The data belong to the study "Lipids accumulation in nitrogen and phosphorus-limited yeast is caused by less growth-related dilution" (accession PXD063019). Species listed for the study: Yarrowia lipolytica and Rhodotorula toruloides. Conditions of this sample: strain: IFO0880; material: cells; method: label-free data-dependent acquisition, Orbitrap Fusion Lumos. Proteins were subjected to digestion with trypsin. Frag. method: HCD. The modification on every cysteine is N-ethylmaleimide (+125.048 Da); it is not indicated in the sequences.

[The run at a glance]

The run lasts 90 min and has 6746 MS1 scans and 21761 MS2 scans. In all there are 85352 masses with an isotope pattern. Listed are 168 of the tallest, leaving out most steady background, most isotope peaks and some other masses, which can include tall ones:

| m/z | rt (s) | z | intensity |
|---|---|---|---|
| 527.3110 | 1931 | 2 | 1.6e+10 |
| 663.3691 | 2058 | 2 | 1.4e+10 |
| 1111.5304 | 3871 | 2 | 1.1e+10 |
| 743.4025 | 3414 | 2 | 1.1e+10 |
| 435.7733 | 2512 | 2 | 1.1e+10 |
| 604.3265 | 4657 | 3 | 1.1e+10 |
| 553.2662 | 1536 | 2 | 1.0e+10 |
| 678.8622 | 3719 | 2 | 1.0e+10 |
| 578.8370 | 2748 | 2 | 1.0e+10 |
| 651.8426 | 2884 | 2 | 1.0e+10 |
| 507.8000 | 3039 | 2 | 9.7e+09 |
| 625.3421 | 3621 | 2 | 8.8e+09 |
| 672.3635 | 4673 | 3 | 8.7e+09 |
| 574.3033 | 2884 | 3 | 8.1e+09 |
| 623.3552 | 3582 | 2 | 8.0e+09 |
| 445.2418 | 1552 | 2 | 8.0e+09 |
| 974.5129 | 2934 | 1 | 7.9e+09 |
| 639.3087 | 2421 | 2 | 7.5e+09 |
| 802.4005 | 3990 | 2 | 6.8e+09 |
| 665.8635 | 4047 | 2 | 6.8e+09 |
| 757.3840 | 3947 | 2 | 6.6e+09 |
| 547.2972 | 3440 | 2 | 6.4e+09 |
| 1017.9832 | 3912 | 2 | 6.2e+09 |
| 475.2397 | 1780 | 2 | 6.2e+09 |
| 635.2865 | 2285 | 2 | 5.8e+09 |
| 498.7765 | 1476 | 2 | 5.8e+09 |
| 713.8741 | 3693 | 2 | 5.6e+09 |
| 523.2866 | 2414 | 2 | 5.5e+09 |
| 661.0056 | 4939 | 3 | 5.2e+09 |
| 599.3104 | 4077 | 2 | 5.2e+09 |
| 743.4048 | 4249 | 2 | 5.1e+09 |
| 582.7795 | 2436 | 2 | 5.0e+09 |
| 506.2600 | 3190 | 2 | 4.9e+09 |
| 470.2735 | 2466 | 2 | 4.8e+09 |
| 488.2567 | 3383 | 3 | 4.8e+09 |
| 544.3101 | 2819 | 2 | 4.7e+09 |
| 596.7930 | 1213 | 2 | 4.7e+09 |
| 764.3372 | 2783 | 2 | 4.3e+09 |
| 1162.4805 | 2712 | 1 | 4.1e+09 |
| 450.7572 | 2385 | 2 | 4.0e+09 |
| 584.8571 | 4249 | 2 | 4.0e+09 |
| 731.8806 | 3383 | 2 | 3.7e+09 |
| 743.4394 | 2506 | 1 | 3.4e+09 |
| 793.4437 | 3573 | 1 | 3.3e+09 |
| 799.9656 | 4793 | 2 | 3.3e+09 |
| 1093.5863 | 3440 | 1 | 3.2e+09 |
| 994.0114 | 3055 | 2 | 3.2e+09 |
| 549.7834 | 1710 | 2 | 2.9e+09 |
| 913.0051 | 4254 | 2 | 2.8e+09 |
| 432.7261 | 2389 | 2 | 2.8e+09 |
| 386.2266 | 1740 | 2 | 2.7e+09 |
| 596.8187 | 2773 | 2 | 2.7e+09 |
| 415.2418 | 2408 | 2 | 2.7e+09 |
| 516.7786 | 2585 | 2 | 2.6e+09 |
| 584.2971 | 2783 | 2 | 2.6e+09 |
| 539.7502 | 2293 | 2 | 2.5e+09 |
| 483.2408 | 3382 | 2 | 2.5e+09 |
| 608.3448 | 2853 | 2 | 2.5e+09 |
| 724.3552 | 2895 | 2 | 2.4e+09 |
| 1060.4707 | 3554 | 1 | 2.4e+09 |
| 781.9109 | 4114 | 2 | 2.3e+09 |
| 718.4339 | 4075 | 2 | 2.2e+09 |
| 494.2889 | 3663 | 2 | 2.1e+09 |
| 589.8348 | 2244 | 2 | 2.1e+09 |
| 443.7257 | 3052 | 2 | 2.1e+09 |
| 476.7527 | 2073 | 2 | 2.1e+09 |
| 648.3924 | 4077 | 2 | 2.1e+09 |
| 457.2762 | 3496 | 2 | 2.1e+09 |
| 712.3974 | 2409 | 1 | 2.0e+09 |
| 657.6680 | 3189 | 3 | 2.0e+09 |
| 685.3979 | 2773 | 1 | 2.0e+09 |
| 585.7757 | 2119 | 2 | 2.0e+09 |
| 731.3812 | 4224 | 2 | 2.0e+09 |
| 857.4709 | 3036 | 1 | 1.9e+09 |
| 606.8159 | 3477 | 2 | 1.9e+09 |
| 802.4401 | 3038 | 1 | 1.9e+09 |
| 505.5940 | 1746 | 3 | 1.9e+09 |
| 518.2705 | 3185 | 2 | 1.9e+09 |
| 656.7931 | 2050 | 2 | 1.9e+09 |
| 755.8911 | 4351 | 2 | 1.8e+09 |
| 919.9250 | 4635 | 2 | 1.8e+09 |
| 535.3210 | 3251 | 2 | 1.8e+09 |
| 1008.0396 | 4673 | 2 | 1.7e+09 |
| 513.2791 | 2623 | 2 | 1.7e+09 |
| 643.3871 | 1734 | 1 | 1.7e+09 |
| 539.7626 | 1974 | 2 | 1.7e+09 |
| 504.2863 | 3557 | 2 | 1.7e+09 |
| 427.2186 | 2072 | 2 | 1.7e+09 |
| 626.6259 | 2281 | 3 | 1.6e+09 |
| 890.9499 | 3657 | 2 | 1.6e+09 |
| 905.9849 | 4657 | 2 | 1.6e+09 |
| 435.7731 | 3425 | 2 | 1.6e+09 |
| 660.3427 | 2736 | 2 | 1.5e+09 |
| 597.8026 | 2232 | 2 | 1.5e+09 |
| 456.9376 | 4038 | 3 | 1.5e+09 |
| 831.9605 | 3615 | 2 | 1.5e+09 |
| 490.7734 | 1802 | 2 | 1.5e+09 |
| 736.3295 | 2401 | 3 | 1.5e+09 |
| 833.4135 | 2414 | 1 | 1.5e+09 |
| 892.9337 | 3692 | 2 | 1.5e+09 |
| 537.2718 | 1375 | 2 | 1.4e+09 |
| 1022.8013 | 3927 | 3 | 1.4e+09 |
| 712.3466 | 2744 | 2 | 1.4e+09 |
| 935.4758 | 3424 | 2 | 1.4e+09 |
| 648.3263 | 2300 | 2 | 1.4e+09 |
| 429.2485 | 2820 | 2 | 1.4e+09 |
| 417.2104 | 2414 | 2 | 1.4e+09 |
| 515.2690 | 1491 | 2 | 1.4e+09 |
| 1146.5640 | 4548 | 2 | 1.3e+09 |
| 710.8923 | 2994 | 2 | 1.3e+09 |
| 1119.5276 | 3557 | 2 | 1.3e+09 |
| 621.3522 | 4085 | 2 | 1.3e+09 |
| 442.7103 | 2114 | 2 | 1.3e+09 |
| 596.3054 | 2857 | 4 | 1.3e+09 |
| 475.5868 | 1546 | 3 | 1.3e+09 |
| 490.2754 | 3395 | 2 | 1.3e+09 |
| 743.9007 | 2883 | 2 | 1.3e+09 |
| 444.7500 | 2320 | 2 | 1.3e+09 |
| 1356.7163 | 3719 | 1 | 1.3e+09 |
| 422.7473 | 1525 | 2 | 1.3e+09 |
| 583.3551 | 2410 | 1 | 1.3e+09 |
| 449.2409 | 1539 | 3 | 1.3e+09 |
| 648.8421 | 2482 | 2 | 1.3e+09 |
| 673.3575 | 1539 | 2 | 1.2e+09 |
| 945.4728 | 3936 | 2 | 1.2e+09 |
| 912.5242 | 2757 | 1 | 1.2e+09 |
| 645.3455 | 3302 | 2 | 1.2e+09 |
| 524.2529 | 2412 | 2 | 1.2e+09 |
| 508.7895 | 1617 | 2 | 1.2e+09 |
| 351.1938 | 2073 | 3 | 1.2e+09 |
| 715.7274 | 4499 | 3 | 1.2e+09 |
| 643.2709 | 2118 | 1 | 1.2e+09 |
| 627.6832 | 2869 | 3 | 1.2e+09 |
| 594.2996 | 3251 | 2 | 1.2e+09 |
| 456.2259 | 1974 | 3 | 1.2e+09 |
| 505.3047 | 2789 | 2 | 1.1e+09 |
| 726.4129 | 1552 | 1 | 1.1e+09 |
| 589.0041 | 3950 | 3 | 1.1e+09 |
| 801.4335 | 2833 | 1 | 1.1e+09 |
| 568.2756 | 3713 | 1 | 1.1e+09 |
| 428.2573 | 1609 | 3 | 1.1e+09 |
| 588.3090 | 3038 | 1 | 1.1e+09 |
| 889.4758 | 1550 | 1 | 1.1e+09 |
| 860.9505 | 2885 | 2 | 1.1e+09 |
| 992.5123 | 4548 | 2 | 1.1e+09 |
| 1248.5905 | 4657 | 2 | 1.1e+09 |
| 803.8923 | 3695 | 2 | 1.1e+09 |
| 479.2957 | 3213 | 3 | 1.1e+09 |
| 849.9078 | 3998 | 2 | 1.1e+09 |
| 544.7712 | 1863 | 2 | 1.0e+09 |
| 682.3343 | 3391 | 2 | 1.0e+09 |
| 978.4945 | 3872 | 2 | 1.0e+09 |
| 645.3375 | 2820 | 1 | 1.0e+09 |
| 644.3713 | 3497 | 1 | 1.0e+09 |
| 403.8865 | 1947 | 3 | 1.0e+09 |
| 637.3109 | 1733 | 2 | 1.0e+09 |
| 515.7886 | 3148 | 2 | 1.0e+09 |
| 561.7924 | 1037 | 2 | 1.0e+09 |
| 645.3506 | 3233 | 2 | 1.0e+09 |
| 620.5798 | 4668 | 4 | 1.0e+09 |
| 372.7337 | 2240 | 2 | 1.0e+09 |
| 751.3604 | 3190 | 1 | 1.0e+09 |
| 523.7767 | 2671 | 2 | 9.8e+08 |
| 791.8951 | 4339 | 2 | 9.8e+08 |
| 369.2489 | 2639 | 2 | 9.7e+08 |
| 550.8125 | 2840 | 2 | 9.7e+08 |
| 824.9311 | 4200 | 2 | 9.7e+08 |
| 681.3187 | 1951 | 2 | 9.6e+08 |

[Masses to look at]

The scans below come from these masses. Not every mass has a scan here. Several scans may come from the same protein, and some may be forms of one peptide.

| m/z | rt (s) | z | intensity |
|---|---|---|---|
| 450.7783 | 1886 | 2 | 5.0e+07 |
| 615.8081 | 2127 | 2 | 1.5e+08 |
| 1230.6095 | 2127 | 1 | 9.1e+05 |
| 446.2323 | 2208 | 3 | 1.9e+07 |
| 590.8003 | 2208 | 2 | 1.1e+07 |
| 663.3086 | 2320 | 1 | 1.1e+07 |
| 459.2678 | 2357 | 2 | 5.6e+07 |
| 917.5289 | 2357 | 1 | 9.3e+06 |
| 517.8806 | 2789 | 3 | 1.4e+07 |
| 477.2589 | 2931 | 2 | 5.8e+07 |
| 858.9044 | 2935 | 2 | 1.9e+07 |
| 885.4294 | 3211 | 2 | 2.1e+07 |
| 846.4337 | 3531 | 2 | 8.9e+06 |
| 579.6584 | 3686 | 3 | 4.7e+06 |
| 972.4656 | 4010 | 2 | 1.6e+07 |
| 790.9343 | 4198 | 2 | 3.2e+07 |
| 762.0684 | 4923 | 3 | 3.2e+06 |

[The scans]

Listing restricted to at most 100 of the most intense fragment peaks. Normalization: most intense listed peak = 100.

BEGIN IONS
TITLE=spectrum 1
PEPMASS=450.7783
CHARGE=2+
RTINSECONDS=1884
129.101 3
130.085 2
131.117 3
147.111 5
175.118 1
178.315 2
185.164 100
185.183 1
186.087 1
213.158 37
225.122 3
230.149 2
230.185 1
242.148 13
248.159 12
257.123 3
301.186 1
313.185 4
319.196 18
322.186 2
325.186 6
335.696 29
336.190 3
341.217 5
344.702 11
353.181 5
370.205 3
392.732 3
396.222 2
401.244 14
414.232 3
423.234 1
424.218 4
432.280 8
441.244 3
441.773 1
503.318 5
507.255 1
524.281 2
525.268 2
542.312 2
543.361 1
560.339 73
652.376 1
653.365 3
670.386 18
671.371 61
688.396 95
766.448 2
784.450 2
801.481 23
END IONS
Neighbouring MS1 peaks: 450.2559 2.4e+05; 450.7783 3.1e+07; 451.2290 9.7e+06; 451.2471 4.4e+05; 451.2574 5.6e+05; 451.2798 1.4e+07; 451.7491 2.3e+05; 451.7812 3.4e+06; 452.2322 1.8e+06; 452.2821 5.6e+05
Fragment ions:
185.164 a_2+
688.396 y_7+
560.339 y_6+
671.371 y_7-NH3+
213.158 b_2+
335.696 y_7-H2O++
801.481 y_8+
319.196 y_3+
670.386 y_7-H2O+
401.244 y_8++
242.148 internal LQ
248.159 y_2+
344.702 y_7++
432.280 y_4+
147.111 y_1+
341.217 b_3+
503.318 y_5+
313.185 internal GALA
392.732 y_8-NH3++
257.123 internal QGA
336.190 y_7-NH3++
129.101 y_1-H2O+
370.205 internal LQGA
130.085 y_1-NH3+
230.149 y_2-H2O+
784.450 y_8-NH3+
186.087 internal QG
301.186 y_3-H2O+
441.773 precursor-H2O++
Candidate: VLQGALATK (99%)
From: AP-2 complex subunit alpha (FGENESH: predicted gene_8.380, A0A0K3CG15)

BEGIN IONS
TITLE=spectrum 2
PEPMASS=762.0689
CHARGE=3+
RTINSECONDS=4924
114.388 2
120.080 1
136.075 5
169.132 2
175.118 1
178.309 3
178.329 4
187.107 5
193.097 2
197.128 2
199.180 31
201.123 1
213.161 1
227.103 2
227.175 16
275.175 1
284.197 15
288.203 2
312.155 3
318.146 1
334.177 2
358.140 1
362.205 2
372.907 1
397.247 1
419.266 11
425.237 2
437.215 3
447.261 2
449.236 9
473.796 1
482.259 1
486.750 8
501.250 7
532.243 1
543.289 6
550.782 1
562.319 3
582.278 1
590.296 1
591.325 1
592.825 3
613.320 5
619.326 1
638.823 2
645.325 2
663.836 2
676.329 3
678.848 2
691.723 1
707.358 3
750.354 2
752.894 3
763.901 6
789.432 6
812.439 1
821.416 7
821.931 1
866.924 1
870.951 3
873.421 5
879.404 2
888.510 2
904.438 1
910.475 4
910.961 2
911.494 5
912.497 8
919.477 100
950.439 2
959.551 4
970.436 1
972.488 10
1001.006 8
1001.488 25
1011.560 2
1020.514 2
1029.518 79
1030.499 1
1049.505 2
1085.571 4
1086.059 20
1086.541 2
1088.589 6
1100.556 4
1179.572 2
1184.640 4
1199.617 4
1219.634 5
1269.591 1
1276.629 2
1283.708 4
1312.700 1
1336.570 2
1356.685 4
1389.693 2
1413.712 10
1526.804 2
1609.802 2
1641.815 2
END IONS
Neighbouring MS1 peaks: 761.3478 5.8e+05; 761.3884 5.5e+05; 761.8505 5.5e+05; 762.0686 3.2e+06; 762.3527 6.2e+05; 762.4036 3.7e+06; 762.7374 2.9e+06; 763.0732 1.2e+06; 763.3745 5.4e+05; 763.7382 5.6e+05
Fragment ions:
919.477 y_17++
1029.518 y_19++
199.180 a_2+
1086.059 y_20++
227.175 b_2+
284.197 b_3+
419.266 a_4+
1413.712 y_13+
449.236 y_4+
1001.006 y_18++
821.416 y_15++
763.901 y_14++
1088.589 y_10+
1219.634 y_11+
136.075 Imm-Y
910.475 y_17-H2O++
959.551 y_9+
1356.685 y_12+
312.155 internal PVD
870.951 y_16++
562.319 y_5+
707.358 y_13++
1020.514 y_19-H2O++
910.961 y_17-NH3++
678.848 y_12++
334.177 internal LGY
362.205 y_3+
1609.802 b_15+
888.510 y_8+
169.132 internal PV-CO
197.128 internal PV
1641.815 y_15+
1526.804 y_14+
447.261 b_4+
425.237 internal PVDI
275.175 y_2+
318.146 internal GYP
201.123 internal IS
482.259 internal PVDIG
Candidate: ILGYPVDIGHMEAVNLISSQK (99%)
From: AP-2 complex subunit alpha (FGENESH: predicted gene_8.380, A0A0K3CG15)

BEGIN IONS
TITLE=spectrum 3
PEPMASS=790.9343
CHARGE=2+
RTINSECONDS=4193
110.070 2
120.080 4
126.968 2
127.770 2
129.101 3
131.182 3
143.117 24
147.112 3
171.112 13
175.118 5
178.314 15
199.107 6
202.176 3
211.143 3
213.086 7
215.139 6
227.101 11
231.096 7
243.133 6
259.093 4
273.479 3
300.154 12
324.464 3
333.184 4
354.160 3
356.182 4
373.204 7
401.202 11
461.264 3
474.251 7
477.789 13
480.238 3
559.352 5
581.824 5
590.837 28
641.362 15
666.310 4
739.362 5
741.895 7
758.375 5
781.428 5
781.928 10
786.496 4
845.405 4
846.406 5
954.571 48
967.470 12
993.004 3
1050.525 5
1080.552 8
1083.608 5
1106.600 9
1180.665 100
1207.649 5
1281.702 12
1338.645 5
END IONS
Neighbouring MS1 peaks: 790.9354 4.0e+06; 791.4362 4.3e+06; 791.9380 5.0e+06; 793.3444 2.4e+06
Fragment ions:
1180.665 y_11+
954.571 y_9+
590.837 y_11++
143.117 a_2+
641.362 y_12++
477.789 y_9++
171.112 b_2+
1281.702 y_12+
300.154 b_3+
401.202 b_4+
227.101 internal PE
781.928 precursor-H2O++
373.204 a_4+
213.086 internal ET-H2O
231.096 internal ET
215.139 internal IE-CO
199.107 internal TP
243.133 internal IE
175.118 y_1+
581.824 y_11-H2O++
1083.608 y_10+
559.352 y_5+
333.184 y_3+
786.496 y_7+
480.238 b_5-H2O+
Candidate: GIETPEPAQVLLASR (99%)
From: RHTO0S03e11320g1_1 (RHTO0S_03e11320g, A0A061ATC0)

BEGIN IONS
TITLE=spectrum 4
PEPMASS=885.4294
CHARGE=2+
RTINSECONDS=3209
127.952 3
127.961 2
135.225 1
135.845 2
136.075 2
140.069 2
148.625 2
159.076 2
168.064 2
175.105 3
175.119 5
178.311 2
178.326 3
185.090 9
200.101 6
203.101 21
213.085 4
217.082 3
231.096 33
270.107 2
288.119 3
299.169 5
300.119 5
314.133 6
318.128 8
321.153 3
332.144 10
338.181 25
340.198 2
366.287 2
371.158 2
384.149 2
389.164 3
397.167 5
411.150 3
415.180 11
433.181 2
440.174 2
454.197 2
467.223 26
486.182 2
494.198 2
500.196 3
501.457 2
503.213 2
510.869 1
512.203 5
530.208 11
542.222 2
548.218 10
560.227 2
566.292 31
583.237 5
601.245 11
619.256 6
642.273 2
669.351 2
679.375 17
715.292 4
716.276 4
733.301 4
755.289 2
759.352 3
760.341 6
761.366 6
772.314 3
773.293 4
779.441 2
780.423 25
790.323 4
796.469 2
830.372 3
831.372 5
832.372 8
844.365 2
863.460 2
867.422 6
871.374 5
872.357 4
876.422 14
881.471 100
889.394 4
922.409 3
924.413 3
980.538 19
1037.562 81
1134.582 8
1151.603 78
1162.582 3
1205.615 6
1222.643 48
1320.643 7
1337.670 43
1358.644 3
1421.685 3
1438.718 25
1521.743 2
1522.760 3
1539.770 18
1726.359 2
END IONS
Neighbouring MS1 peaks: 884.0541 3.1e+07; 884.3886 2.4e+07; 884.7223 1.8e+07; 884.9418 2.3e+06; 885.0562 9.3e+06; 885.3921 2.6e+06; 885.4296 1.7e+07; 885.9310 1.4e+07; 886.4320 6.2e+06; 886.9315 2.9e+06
Fragment ions:
881.471 y_7+
1037.562 y_9+
1151.603 y_10+
1222.643 y_11+
1337.670 y_12+
231.096 b_2+
566.292 y_4+
467.223 y_3+
338.181 y_2+
1438.718 y_13+
780.423 y_6+
203.101 a_2+
980.538 y_8+
1539.770 y_14+
679.375 y_5+
876.422 precursor-H2O++
530.208 b_5-H2O+
601.245 b_6-H2O+
415.180 b_4-H2O+
548.218 b_5+
332.144 b_3+
1134.582 y_10-NH3+
318.128 internal TTD
1320.643 y_12-NH3+
1205.615 y_11-NH3+
619.256 b_6+
314.133 b_3-H2O+
871.374 b_9-H2O+
175.119 y_1+
300.119 internal TTD-H2O
773.293 b_8-NH3+
213.085 b_2-H2O+
733.301 b_7+
872.357 b_9-NH3+
715.292 b_7-H2O+
889.394 b_9+
790.323 b_8+
716.276 b_7-NH3+
288.119 internal TDA
389.164 internal TTDA
1421.685 y_13-NH3+
217.082 internal TD
772.314 b_8-H2O+
321.153 y_2-NH3+
1521.743 y_14-H2O+
270.107 internal TDA-H2O
863.460 y_7-H2O+
136.075 Imm-Y
Candidate: TETTDANGVTTIVEYR (99%)
From: Eukaryotic translation initiation factor 3 subunit G (TIF35, A0A061ADG0)

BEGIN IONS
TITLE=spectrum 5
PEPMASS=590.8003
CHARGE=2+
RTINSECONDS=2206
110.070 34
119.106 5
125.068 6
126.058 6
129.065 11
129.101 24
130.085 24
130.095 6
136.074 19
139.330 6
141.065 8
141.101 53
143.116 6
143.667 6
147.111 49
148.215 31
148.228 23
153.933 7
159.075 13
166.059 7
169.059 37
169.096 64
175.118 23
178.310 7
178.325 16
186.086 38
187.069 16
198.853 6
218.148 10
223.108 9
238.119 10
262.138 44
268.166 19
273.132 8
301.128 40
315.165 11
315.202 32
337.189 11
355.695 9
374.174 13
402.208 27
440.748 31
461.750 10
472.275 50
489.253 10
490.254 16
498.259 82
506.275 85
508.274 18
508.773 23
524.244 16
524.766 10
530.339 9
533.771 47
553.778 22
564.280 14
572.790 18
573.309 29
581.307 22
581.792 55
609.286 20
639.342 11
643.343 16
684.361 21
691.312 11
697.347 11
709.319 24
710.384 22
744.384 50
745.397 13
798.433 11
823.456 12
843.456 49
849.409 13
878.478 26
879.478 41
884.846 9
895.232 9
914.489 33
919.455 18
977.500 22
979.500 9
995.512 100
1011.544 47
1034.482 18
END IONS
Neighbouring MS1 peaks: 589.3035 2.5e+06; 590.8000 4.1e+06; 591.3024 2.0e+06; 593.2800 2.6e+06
Fragment ions:
995.512 y_9+
498.259 y_9++
581.792 precursor-H2O++
472.275 y_4+
147.111 y_1+
262.138 y_2+
186.086 b_2+
169.059 b_2-NH3+
110.070 Imm-H
440.748 y_8++
130.085 y_1-NH3+
129.101 y_1-H2O+
709.319 b_7+
710.384 y_6+
553.778 y_10-NH3++
977.500 y_9-H2O+
1034.482 b_10+
919.455 b_9+
823.456 y_7+
691.312 b_7-H2O+
489.253 y_9-H2O++
355.695 y_6++
Candidate: GQDGLHTPIDK (99%)
From: Salivary gland secretion 1 (FGENESH: predicted gene_14.135, A0A0K3CM42)

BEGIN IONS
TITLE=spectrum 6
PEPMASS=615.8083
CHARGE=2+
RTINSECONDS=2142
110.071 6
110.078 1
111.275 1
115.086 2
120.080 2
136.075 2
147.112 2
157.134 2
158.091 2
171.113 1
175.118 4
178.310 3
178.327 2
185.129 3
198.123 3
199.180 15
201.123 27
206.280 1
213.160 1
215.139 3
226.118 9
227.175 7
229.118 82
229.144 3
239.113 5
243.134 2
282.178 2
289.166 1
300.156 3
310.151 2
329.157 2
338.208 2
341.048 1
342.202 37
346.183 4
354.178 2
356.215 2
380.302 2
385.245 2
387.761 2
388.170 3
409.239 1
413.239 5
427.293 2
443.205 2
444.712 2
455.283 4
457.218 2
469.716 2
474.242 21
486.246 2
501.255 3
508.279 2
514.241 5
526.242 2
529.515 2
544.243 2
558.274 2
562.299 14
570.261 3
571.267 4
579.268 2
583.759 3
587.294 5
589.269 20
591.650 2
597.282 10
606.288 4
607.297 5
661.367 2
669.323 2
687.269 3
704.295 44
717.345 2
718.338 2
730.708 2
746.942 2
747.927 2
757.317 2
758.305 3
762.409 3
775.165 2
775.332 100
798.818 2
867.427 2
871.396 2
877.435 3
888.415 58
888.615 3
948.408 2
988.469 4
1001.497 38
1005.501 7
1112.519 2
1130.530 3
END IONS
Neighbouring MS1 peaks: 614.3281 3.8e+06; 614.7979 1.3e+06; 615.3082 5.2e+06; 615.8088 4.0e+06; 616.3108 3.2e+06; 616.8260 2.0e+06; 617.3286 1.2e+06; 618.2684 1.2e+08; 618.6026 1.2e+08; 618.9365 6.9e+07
Fragment ions:
562.299 y_6+
226.118 b_2+
1005.501 y_10+
607.297 precursor-NH3++
988.469 y_10-NH3+
762.409 y_8+
877.435 y_9+
570.261 b_5+
198.123 a_2+
120.080 Imm-F
661.367 y_7+
669.323 b_6+
147.112 y_1+
354.178 b_3+
558.274 y_11-H2O++
Candidate: PQQDTVPFGGGK (50%) / something unlisted (50%)
From: Salivary gland secretion 1 (FGENESH: predicted gene_14.135, A0A0K3CM42), if the peptide is right

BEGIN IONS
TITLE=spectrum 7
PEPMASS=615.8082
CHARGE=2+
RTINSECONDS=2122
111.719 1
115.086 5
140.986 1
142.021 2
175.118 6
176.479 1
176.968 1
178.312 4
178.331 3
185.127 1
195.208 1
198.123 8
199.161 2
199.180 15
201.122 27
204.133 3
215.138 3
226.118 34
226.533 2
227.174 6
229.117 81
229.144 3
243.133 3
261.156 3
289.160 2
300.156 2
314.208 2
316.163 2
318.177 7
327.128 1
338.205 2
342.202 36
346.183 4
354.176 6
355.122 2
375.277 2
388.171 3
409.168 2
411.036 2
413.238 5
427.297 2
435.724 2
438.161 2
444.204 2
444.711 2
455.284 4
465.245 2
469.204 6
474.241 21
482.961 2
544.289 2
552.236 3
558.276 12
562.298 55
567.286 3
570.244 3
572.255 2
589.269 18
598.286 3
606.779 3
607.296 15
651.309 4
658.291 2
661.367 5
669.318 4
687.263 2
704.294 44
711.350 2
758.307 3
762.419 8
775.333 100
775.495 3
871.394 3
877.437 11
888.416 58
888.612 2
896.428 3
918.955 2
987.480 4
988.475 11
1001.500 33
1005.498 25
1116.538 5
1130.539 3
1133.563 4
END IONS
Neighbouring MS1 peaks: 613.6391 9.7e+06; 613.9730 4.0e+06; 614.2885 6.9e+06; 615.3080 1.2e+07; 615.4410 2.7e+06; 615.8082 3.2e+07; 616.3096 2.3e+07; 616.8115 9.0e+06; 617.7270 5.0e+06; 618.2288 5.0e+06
Fragment ions:
562.298 y_6+
226.118 b_2+
1005.498 y_10+
607.296 precursor-NH3++
558.276 y_11-H2O++
877.437 y_9+
988.475 y_10-NH3+
762.419 y_8+
198.123 a_2+
318.177 y_4+
469.204 b_4+
354.176 b_3+
1116.538 y_11-NH3+
661.367 y_7+
651.309 b_6-H2O+
987.480 y_10-H2O+
1133.563 y_11+
669.318 b_6+
567.286 y_11++
570.244 b_5+
204.133 y_2+
261.156 y_3+
552.236 b_5-H2O+
465.245 y_5+
444.204 internal QDTV
Candidate: PQQDTVPFGGGK (99%)
From: Salivary gland secretion 1 (FGENESH: predicted gene_14.135, A0A0K3CM42)

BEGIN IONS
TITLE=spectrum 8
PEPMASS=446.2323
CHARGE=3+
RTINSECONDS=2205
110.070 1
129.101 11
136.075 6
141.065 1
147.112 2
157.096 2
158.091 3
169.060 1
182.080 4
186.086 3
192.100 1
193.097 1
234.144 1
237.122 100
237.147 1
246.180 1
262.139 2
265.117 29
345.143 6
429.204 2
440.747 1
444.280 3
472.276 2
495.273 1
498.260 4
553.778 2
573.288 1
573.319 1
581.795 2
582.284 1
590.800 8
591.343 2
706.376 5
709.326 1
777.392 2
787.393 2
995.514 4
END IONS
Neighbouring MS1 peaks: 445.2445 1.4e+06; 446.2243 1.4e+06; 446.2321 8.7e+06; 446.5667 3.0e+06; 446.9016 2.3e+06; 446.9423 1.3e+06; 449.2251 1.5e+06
Against scan 5, the neutral mass is about 156.09 Da heavier. The two peak together, so the shorter may have broken off the longer in the ion source. Shared peaks include that scan's y_1+, y_2+, y_4+, y_8++, y_9+ and y_9++.
Fragment ions:
129.101 a_2+
590.800 y_11++
498.260 y_9++
995.514 y_9+
157.096 b_2+
262.139 y_2+
581.795 y_11-H2O++
147.112 y_1+
472.276 y_4+
553.778 y_10-NH3++
440.747 y_8++
573.319 y_5+
110.070 Imm-H
582.284 y_11-NH3++
Candidate: GVGQDGLHTPIDK (99%)
From: Salivary gland secretion 1 (FGENESH: predicted gene_14.135, A0A0K3CM42)

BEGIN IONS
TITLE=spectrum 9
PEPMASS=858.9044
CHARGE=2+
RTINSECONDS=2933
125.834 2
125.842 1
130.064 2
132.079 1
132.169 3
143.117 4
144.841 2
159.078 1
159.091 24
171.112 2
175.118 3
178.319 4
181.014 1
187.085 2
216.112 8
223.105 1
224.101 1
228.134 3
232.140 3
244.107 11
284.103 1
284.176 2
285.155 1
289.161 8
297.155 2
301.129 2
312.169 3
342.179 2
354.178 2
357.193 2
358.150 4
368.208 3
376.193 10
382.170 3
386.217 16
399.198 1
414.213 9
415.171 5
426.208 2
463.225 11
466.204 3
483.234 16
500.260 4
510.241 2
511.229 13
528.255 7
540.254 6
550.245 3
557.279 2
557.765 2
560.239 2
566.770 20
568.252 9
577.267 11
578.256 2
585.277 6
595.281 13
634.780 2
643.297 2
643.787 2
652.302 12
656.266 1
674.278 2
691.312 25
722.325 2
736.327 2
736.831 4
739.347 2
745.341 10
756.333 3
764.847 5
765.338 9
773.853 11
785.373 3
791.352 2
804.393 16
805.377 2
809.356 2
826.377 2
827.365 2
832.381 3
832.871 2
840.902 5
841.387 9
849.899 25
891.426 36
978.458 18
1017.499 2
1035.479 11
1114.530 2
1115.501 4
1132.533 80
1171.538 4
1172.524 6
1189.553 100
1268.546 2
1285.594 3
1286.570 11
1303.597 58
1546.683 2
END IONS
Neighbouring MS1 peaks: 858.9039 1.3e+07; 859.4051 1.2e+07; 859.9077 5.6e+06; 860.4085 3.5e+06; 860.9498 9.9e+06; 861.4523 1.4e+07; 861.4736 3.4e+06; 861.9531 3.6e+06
Fragment ions:
1189.553 y_13+
1132.533 y_12+
1303.597 y_14+
891.426 y_9+
849.899 precursor-H2O++
691.312 y_7+
159.091 Imm-W
566.770 y_12++
978.458 y_10+
386.217 a_4+
804.393 y_8+
595.281 y_13++
511.229 b_5-NH3+
652.302 y_14++
1035.479 y_11+
463.225 y_5+
244.107 internal GW
773.853 y_16++
577.267 y_6+
1286.570 y_14-NH3+
376.193 y_4+
745.341 y_15++
765.338 y_16-NH3++
414.213 b_4+
568.252 b_6-NH3+
289.161 y_3+
216.112 internal GW-CO
528.255 b_5+
1172.524 y_13-NH3+
585.277 b_6+
415.171 internal GWNG
764.847 y_16-H2O++
1115.501 y_12-NH3+
358.150 internal GWN
1171.538 y_13-H2O+
736.831 y_15-NH3++
500.260 a_5+
143.117 a_2+
228.134 b_3+
232.140 y_2+
175.118 y_1+
1285.594 y_14-H2O+
809.356 b_9-NH3+
1546.683 y_16+
557.765 y_12-H2O++
643.297 y_14-H2O++
510.241 b_5-H2O+
1114.530 y_12-H2O+
722.325 b_8-NH3+
557.279 a_6+
171.112 b_2+
826.377 b_9+
342.179 internal LNN
301.129 internal WN
674.278 y_7-NH3+
643.787 y_14-NH3++
739.347 b_8+
560.239 y_6-NH3+
357.193 internal LGW
Candidate: GLGWNGPGSSLNNSSGGR (99%)
From: G-patch domain-containing protein (AAT19DRAFT_10807, A0A2S9ZY14)

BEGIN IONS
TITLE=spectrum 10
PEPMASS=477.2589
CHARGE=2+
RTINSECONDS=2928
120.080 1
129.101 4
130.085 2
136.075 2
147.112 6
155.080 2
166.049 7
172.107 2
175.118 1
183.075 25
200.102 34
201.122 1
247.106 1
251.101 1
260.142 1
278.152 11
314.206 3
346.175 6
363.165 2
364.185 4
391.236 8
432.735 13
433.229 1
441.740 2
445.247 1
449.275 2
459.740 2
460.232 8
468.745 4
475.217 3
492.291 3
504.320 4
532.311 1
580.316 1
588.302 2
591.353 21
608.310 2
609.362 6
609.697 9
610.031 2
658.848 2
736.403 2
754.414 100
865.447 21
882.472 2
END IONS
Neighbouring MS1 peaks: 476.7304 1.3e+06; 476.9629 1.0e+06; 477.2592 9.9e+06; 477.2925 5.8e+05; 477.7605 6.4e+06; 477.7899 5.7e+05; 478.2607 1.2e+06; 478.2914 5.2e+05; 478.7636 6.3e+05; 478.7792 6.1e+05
Fragment ions:
754.414 y_6+
200.102 b_2+
183.075 b_2-NH3+
865.447 y_7-NH3+
591.353 y_5+
432.735 y_7-H2O++
278.152 y_2+
391.236 y_3+
346.175 internal YSL-H2O
147.112 y_1+
504.320 y_4+
468.745 precursor-NH3++
364.185 internal YSL
129.101 y_1-H2O+
314.206 internal SLL
736.403 y_6-H2O+
172.107 a_2+
441.740 y_7++
130.085 y_1-NH3+
882.472 y_7+
136.075 Imm-Y
363.165 b_3+
445.247 internal SLLM
201.122 internal SL
433.229 y_7-NH3++
260.142 y_2-H2O+
251.101 internal YS
Candidate: AQYSLLMK (99%)
From: Salivary gland secretion 1 (FGENESH: predicted gene_14.135, A0A0K3CM42)

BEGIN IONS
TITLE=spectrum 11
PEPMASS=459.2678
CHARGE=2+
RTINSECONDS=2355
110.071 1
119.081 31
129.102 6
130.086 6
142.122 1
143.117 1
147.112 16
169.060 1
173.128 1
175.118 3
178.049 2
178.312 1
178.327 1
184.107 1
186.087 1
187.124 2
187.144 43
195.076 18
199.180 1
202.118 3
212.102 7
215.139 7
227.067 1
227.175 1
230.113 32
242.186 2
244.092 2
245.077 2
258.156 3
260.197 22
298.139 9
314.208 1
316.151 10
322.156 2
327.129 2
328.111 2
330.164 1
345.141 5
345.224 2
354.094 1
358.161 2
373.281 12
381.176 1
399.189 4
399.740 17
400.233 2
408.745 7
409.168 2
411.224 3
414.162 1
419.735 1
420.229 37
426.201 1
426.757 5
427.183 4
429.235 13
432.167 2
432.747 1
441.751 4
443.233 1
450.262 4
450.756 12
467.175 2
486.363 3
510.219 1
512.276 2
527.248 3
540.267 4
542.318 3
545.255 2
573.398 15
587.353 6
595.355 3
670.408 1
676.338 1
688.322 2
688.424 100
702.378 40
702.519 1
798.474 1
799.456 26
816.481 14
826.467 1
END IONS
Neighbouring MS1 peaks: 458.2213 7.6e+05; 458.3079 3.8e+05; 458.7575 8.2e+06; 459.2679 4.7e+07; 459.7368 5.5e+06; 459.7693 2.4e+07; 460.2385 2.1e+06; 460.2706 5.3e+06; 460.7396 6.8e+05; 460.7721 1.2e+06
Fragment ions:
688.424 y_6+
230.113 b_2+
799.456 y_7-NH3+
260.197 y_2+
399.740 y_7-H2O++
147.112 y_1+
573.398 y_5+
816.481 y_7+
429.235 internal DSII
373.281 y_3+
450.756 precursor-NH3++
316.151 internal DSI
298.139 internal DSI-H2O
212.102 b_2-H2O+
408.745 y_7++
130.086 y_1-NH3+
129.102 y_1-H2O+
345.141 b_3+
450.262 precursor-H2O++
486.363 y_4+
202.118 a_2+
527.248 b_5-H2O+
244.092 internal QD
242.186 y_2-H2O+
400.233 y_7-NH3++
545.255 b_5+
327.129 b_3-H2O+
328.111 b_3-NH3+
432.167 b_4+
670.408 y_6-H2O+
798.474 y_7-H2O+
314.208 internal SII
414.162 b_4-H2O+
199.180 internal II-CO
227.175 internal II
Candidate: TQDSIILK (99%)
From: Salivary gland secretion 1 (FGENESH: predicted gene_14.135, A0A0K3CM42)

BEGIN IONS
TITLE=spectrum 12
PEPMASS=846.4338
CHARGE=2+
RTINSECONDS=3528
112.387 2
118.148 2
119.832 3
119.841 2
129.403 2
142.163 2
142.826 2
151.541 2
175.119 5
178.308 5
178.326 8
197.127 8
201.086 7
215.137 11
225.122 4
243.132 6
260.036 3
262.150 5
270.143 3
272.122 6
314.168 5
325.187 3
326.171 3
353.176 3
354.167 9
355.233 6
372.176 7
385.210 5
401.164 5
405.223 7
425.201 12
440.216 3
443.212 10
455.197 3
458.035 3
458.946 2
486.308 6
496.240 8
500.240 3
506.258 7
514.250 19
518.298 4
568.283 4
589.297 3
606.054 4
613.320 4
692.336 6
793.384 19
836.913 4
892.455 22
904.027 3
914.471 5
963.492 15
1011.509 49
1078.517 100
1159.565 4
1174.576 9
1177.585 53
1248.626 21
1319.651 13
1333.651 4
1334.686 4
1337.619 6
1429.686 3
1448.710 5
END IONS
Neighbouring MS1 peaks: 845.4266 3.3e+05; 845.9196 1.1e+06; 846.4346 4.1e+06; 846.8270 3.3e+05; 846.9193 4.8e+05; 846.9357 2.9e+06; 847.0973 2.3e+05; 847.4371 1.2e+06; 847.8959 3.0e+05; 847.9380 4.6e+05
Fragment ions:
1011.509 y_9+
1174.576 y_10+
506.258 y_9++
1337.619 y_11+
355.233 b_3+
486.308 y_4+
914.471 y_8+
175.119 y_1+
518.298 b_4+
Candidate: LLQYYPPSEDPTLR (85%) / something unlisted (15%)
From: AP-2 complex subunit alpha (FGENESH: predicted gene_8.380, A0A0K3CG15)
Probably co-isolated: EIEAAVDAVTTADVMR (2+, m/z 845.92): b_2+ 243.132, b_3+ 372.176, b_4+ 443.212, b_5+ 514.250, b_6+ 613.320, y_6+ 692.336, y_7+ 793.384, y_8+ 892.455, y_9+ 963.492, y_10+ 1078.517, y_11+ 1177.585, y_12+ 1248.626, y_14+ 1448.710

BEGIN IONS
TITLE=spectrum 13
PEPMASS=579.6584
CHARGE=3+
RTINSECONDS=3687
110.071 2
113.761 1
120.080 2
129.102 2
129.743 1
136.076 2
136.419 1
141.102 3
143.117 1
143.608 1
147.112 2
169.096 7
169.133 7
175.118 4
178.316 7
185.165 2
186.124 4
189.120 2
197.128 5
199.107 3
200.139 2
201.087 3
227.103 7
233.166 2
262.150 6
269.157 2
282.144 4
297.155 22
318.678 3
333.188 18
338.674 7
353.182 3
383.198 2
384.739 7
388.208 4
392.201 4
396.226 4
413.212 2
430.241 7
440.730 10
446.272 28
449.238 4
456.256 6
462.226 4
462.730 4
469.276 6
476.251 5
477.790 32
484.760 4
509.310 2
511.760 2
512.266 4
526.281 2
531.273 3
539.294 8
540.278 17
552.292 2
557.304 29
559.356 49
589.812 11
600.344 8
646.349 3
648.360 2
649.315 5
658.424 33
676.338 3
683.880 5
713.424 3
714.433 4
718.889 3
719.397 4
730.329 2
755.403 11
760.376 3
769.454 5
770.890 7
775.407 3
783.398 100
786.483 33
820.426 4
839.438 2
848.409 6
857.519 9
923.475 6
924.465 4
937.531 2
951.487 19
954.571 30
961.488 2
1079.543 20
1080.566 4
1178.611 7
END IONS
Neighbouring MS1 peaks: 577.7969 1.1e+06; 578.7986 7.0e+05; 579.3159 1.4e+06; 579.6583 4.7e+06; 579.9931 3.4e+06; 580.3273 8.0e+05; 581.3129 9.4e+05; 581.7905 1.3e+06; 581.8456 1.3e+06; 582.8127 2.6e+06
Compared with scan 3, the neutral mass is about 156.10 Da heavier. Shared peaks include scan 3's y_1+, y_3+, y_5+, y_7+, y_9+ and y_9++. Moved by the same mass: that scan's b_3+ to 456.256 (b_4+ here), b_4+ to 557.304 (b_5+ here).
Fragment ions:
783.398 b_7+
559.356 y_5+
658.424 y_6+
786.483 y_7+
477.790 y_9++
954.571 y_9+
557.304 b_5+
446.272 y_4+
297.155 internal PAQ
1079.543 b_10+
951.487 b_9+
333.188 y_3+
540.278 b_10++
755.403 a_7+
589.812 b_11++
440.730 b_8++
857.519 y_8+
539.294 b_5-H2O+
227.103 internal PE
169.096 internal PA
384.739 y_7-H2O++
1178.611 b_11+
262.150 y_2+
469.276 y_9-NH3++
456.256 b_4+
769.454 y_7-NH3+
476.251 b_9++
175.118 y_1+
392.201 b_7++
396.226 internal PAQV
318.678 b_6-H2O++
141.102 internal PA-CO
646.349 b_12++
531.273 b_10-H2O++
199.107 internal TP
383.198 b_7-H2O++
509.310 internal PAQVL
Candidate: RGIETPEPAQVLLASR (99%)
From: RHTO0S03e11320g1_1 (RHTO0S_03e11320g, A0A061ATC0)

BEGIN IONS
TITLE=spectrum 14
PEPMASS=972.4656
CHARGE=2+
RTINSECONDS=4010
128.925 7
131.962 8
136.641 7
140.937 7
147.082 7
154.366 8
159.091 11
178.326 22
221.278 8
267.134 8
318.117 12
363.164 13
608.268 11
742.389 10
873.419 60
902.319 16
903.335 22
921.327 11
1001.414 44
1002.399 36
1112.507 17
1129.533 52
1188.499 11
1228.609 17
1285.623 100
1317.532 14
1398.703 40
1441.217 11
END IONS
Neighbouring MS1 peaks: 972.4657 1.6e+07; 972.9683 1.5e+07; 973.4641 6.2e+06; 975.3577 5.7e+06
Fragment ions:
1285.623 y_11+
873.419 y_7+
1129.533 y_9+
1398.703 y_12+
1228.609 y_10+
1112.507 y_9-NH3+
318.117 b_3+
159.091 Imm-W
Candidate: GMEEVLGVQQPVNDSWR (90%)
From: RHTO0S03e11320g1_1 (RHTO0S_03e11320g, A0A061ATC0)

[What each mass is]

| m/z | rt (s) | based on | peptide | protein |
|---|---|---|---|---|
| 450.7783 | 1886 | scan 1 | VLQGALATK | AP-2 complex subunit alpha (A0A0K3CG15) |
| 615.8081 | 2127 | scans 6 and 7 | PQQDTVPFGGGK | Salivary gland secretion 1 (A0A0K3CM42) |
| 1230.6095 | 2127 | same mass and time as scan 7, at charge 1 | PQQDTVPFGGGK | Salivary gland secretion 1 (A0A0K3CM42) |
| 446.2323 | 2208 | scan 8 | GVGQDGLHTPIDK | Salivary gland secretion 1 (A0A0K3CM42) |
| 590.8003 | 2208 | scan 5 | GQDGLHTPIDK | Salivary gland secretion 1 (A0A0K3CM42) |
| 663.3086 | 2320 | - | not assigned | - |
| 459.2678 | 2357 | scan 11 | TQDSIILK | Salivary gland secretion 1 (A0A0K3CM42) |
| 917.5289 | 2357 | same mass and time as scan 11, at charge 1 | TQDSIILK | Salivary gland secretion 1 (A0A0K3CM42) |
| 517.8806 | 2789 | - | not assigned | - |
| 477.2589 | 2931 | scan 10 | AQYSLLMK | Salivary gland secretion 1 (A0A0K3CM42) |
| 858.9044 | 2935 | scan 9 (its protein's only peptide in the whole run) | GLGWNGPGSSLNNSSGGR | G-patch domain-containing protein (A0A2S9ZY14) (rests on one peptide) |
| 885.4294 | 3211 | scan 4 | TETTDANGVTTIVEYR | TIF35 |
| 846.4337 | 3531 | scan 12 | LLQYYPPSEDPTLR | AP-2 complex subunit alpha (A0A0K3CG15) |
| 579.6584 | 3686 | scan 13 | RGIETPEPAQVLLASR | RHTO0S03e11320g1_1 (A0A061ATC0) |
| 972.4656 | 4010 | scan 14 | GMEEVLGVQQPVNDSWR | RHTO0S03e11320g1_1 (A0A061ATC0) |
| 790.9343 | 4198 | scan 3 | GIETPEPAQVLLASR | RHTO0S03e11320g1_1 (A0A061ATC0) |
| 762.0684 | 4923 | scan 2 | ILGYPVDIGHMEAVNLISSQK | AP-2 complex subunit alpha (A0A0K3CG15) |

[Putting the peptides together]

- Scans 1, 2 and 12: 3 peptides of AP-2 complex subunit alpha (FGENESH: predicted gene_8.380, A0A0K3CG15). These scans cover residues 62-82, 258-271 and 970-978 of its 978 residues.
- Scans 3, 13 and 14: 3 peptides of RHTO0S03e11320g1_1 (RHTO0S_03e11320g, A0A061ATC0). These scans cover residues 180-211 of its 334 residues.
- Scans 5, 7, 8, 10 and 11: 5 peptides of Salivary gland secretion 1 (FGENESH: predicted gene_14.135, A0A0K3CM42). These scans cover residues 146-157, 234-241, 384-396 and 451-458 of its 603 residues. Scan 6 may belong here too.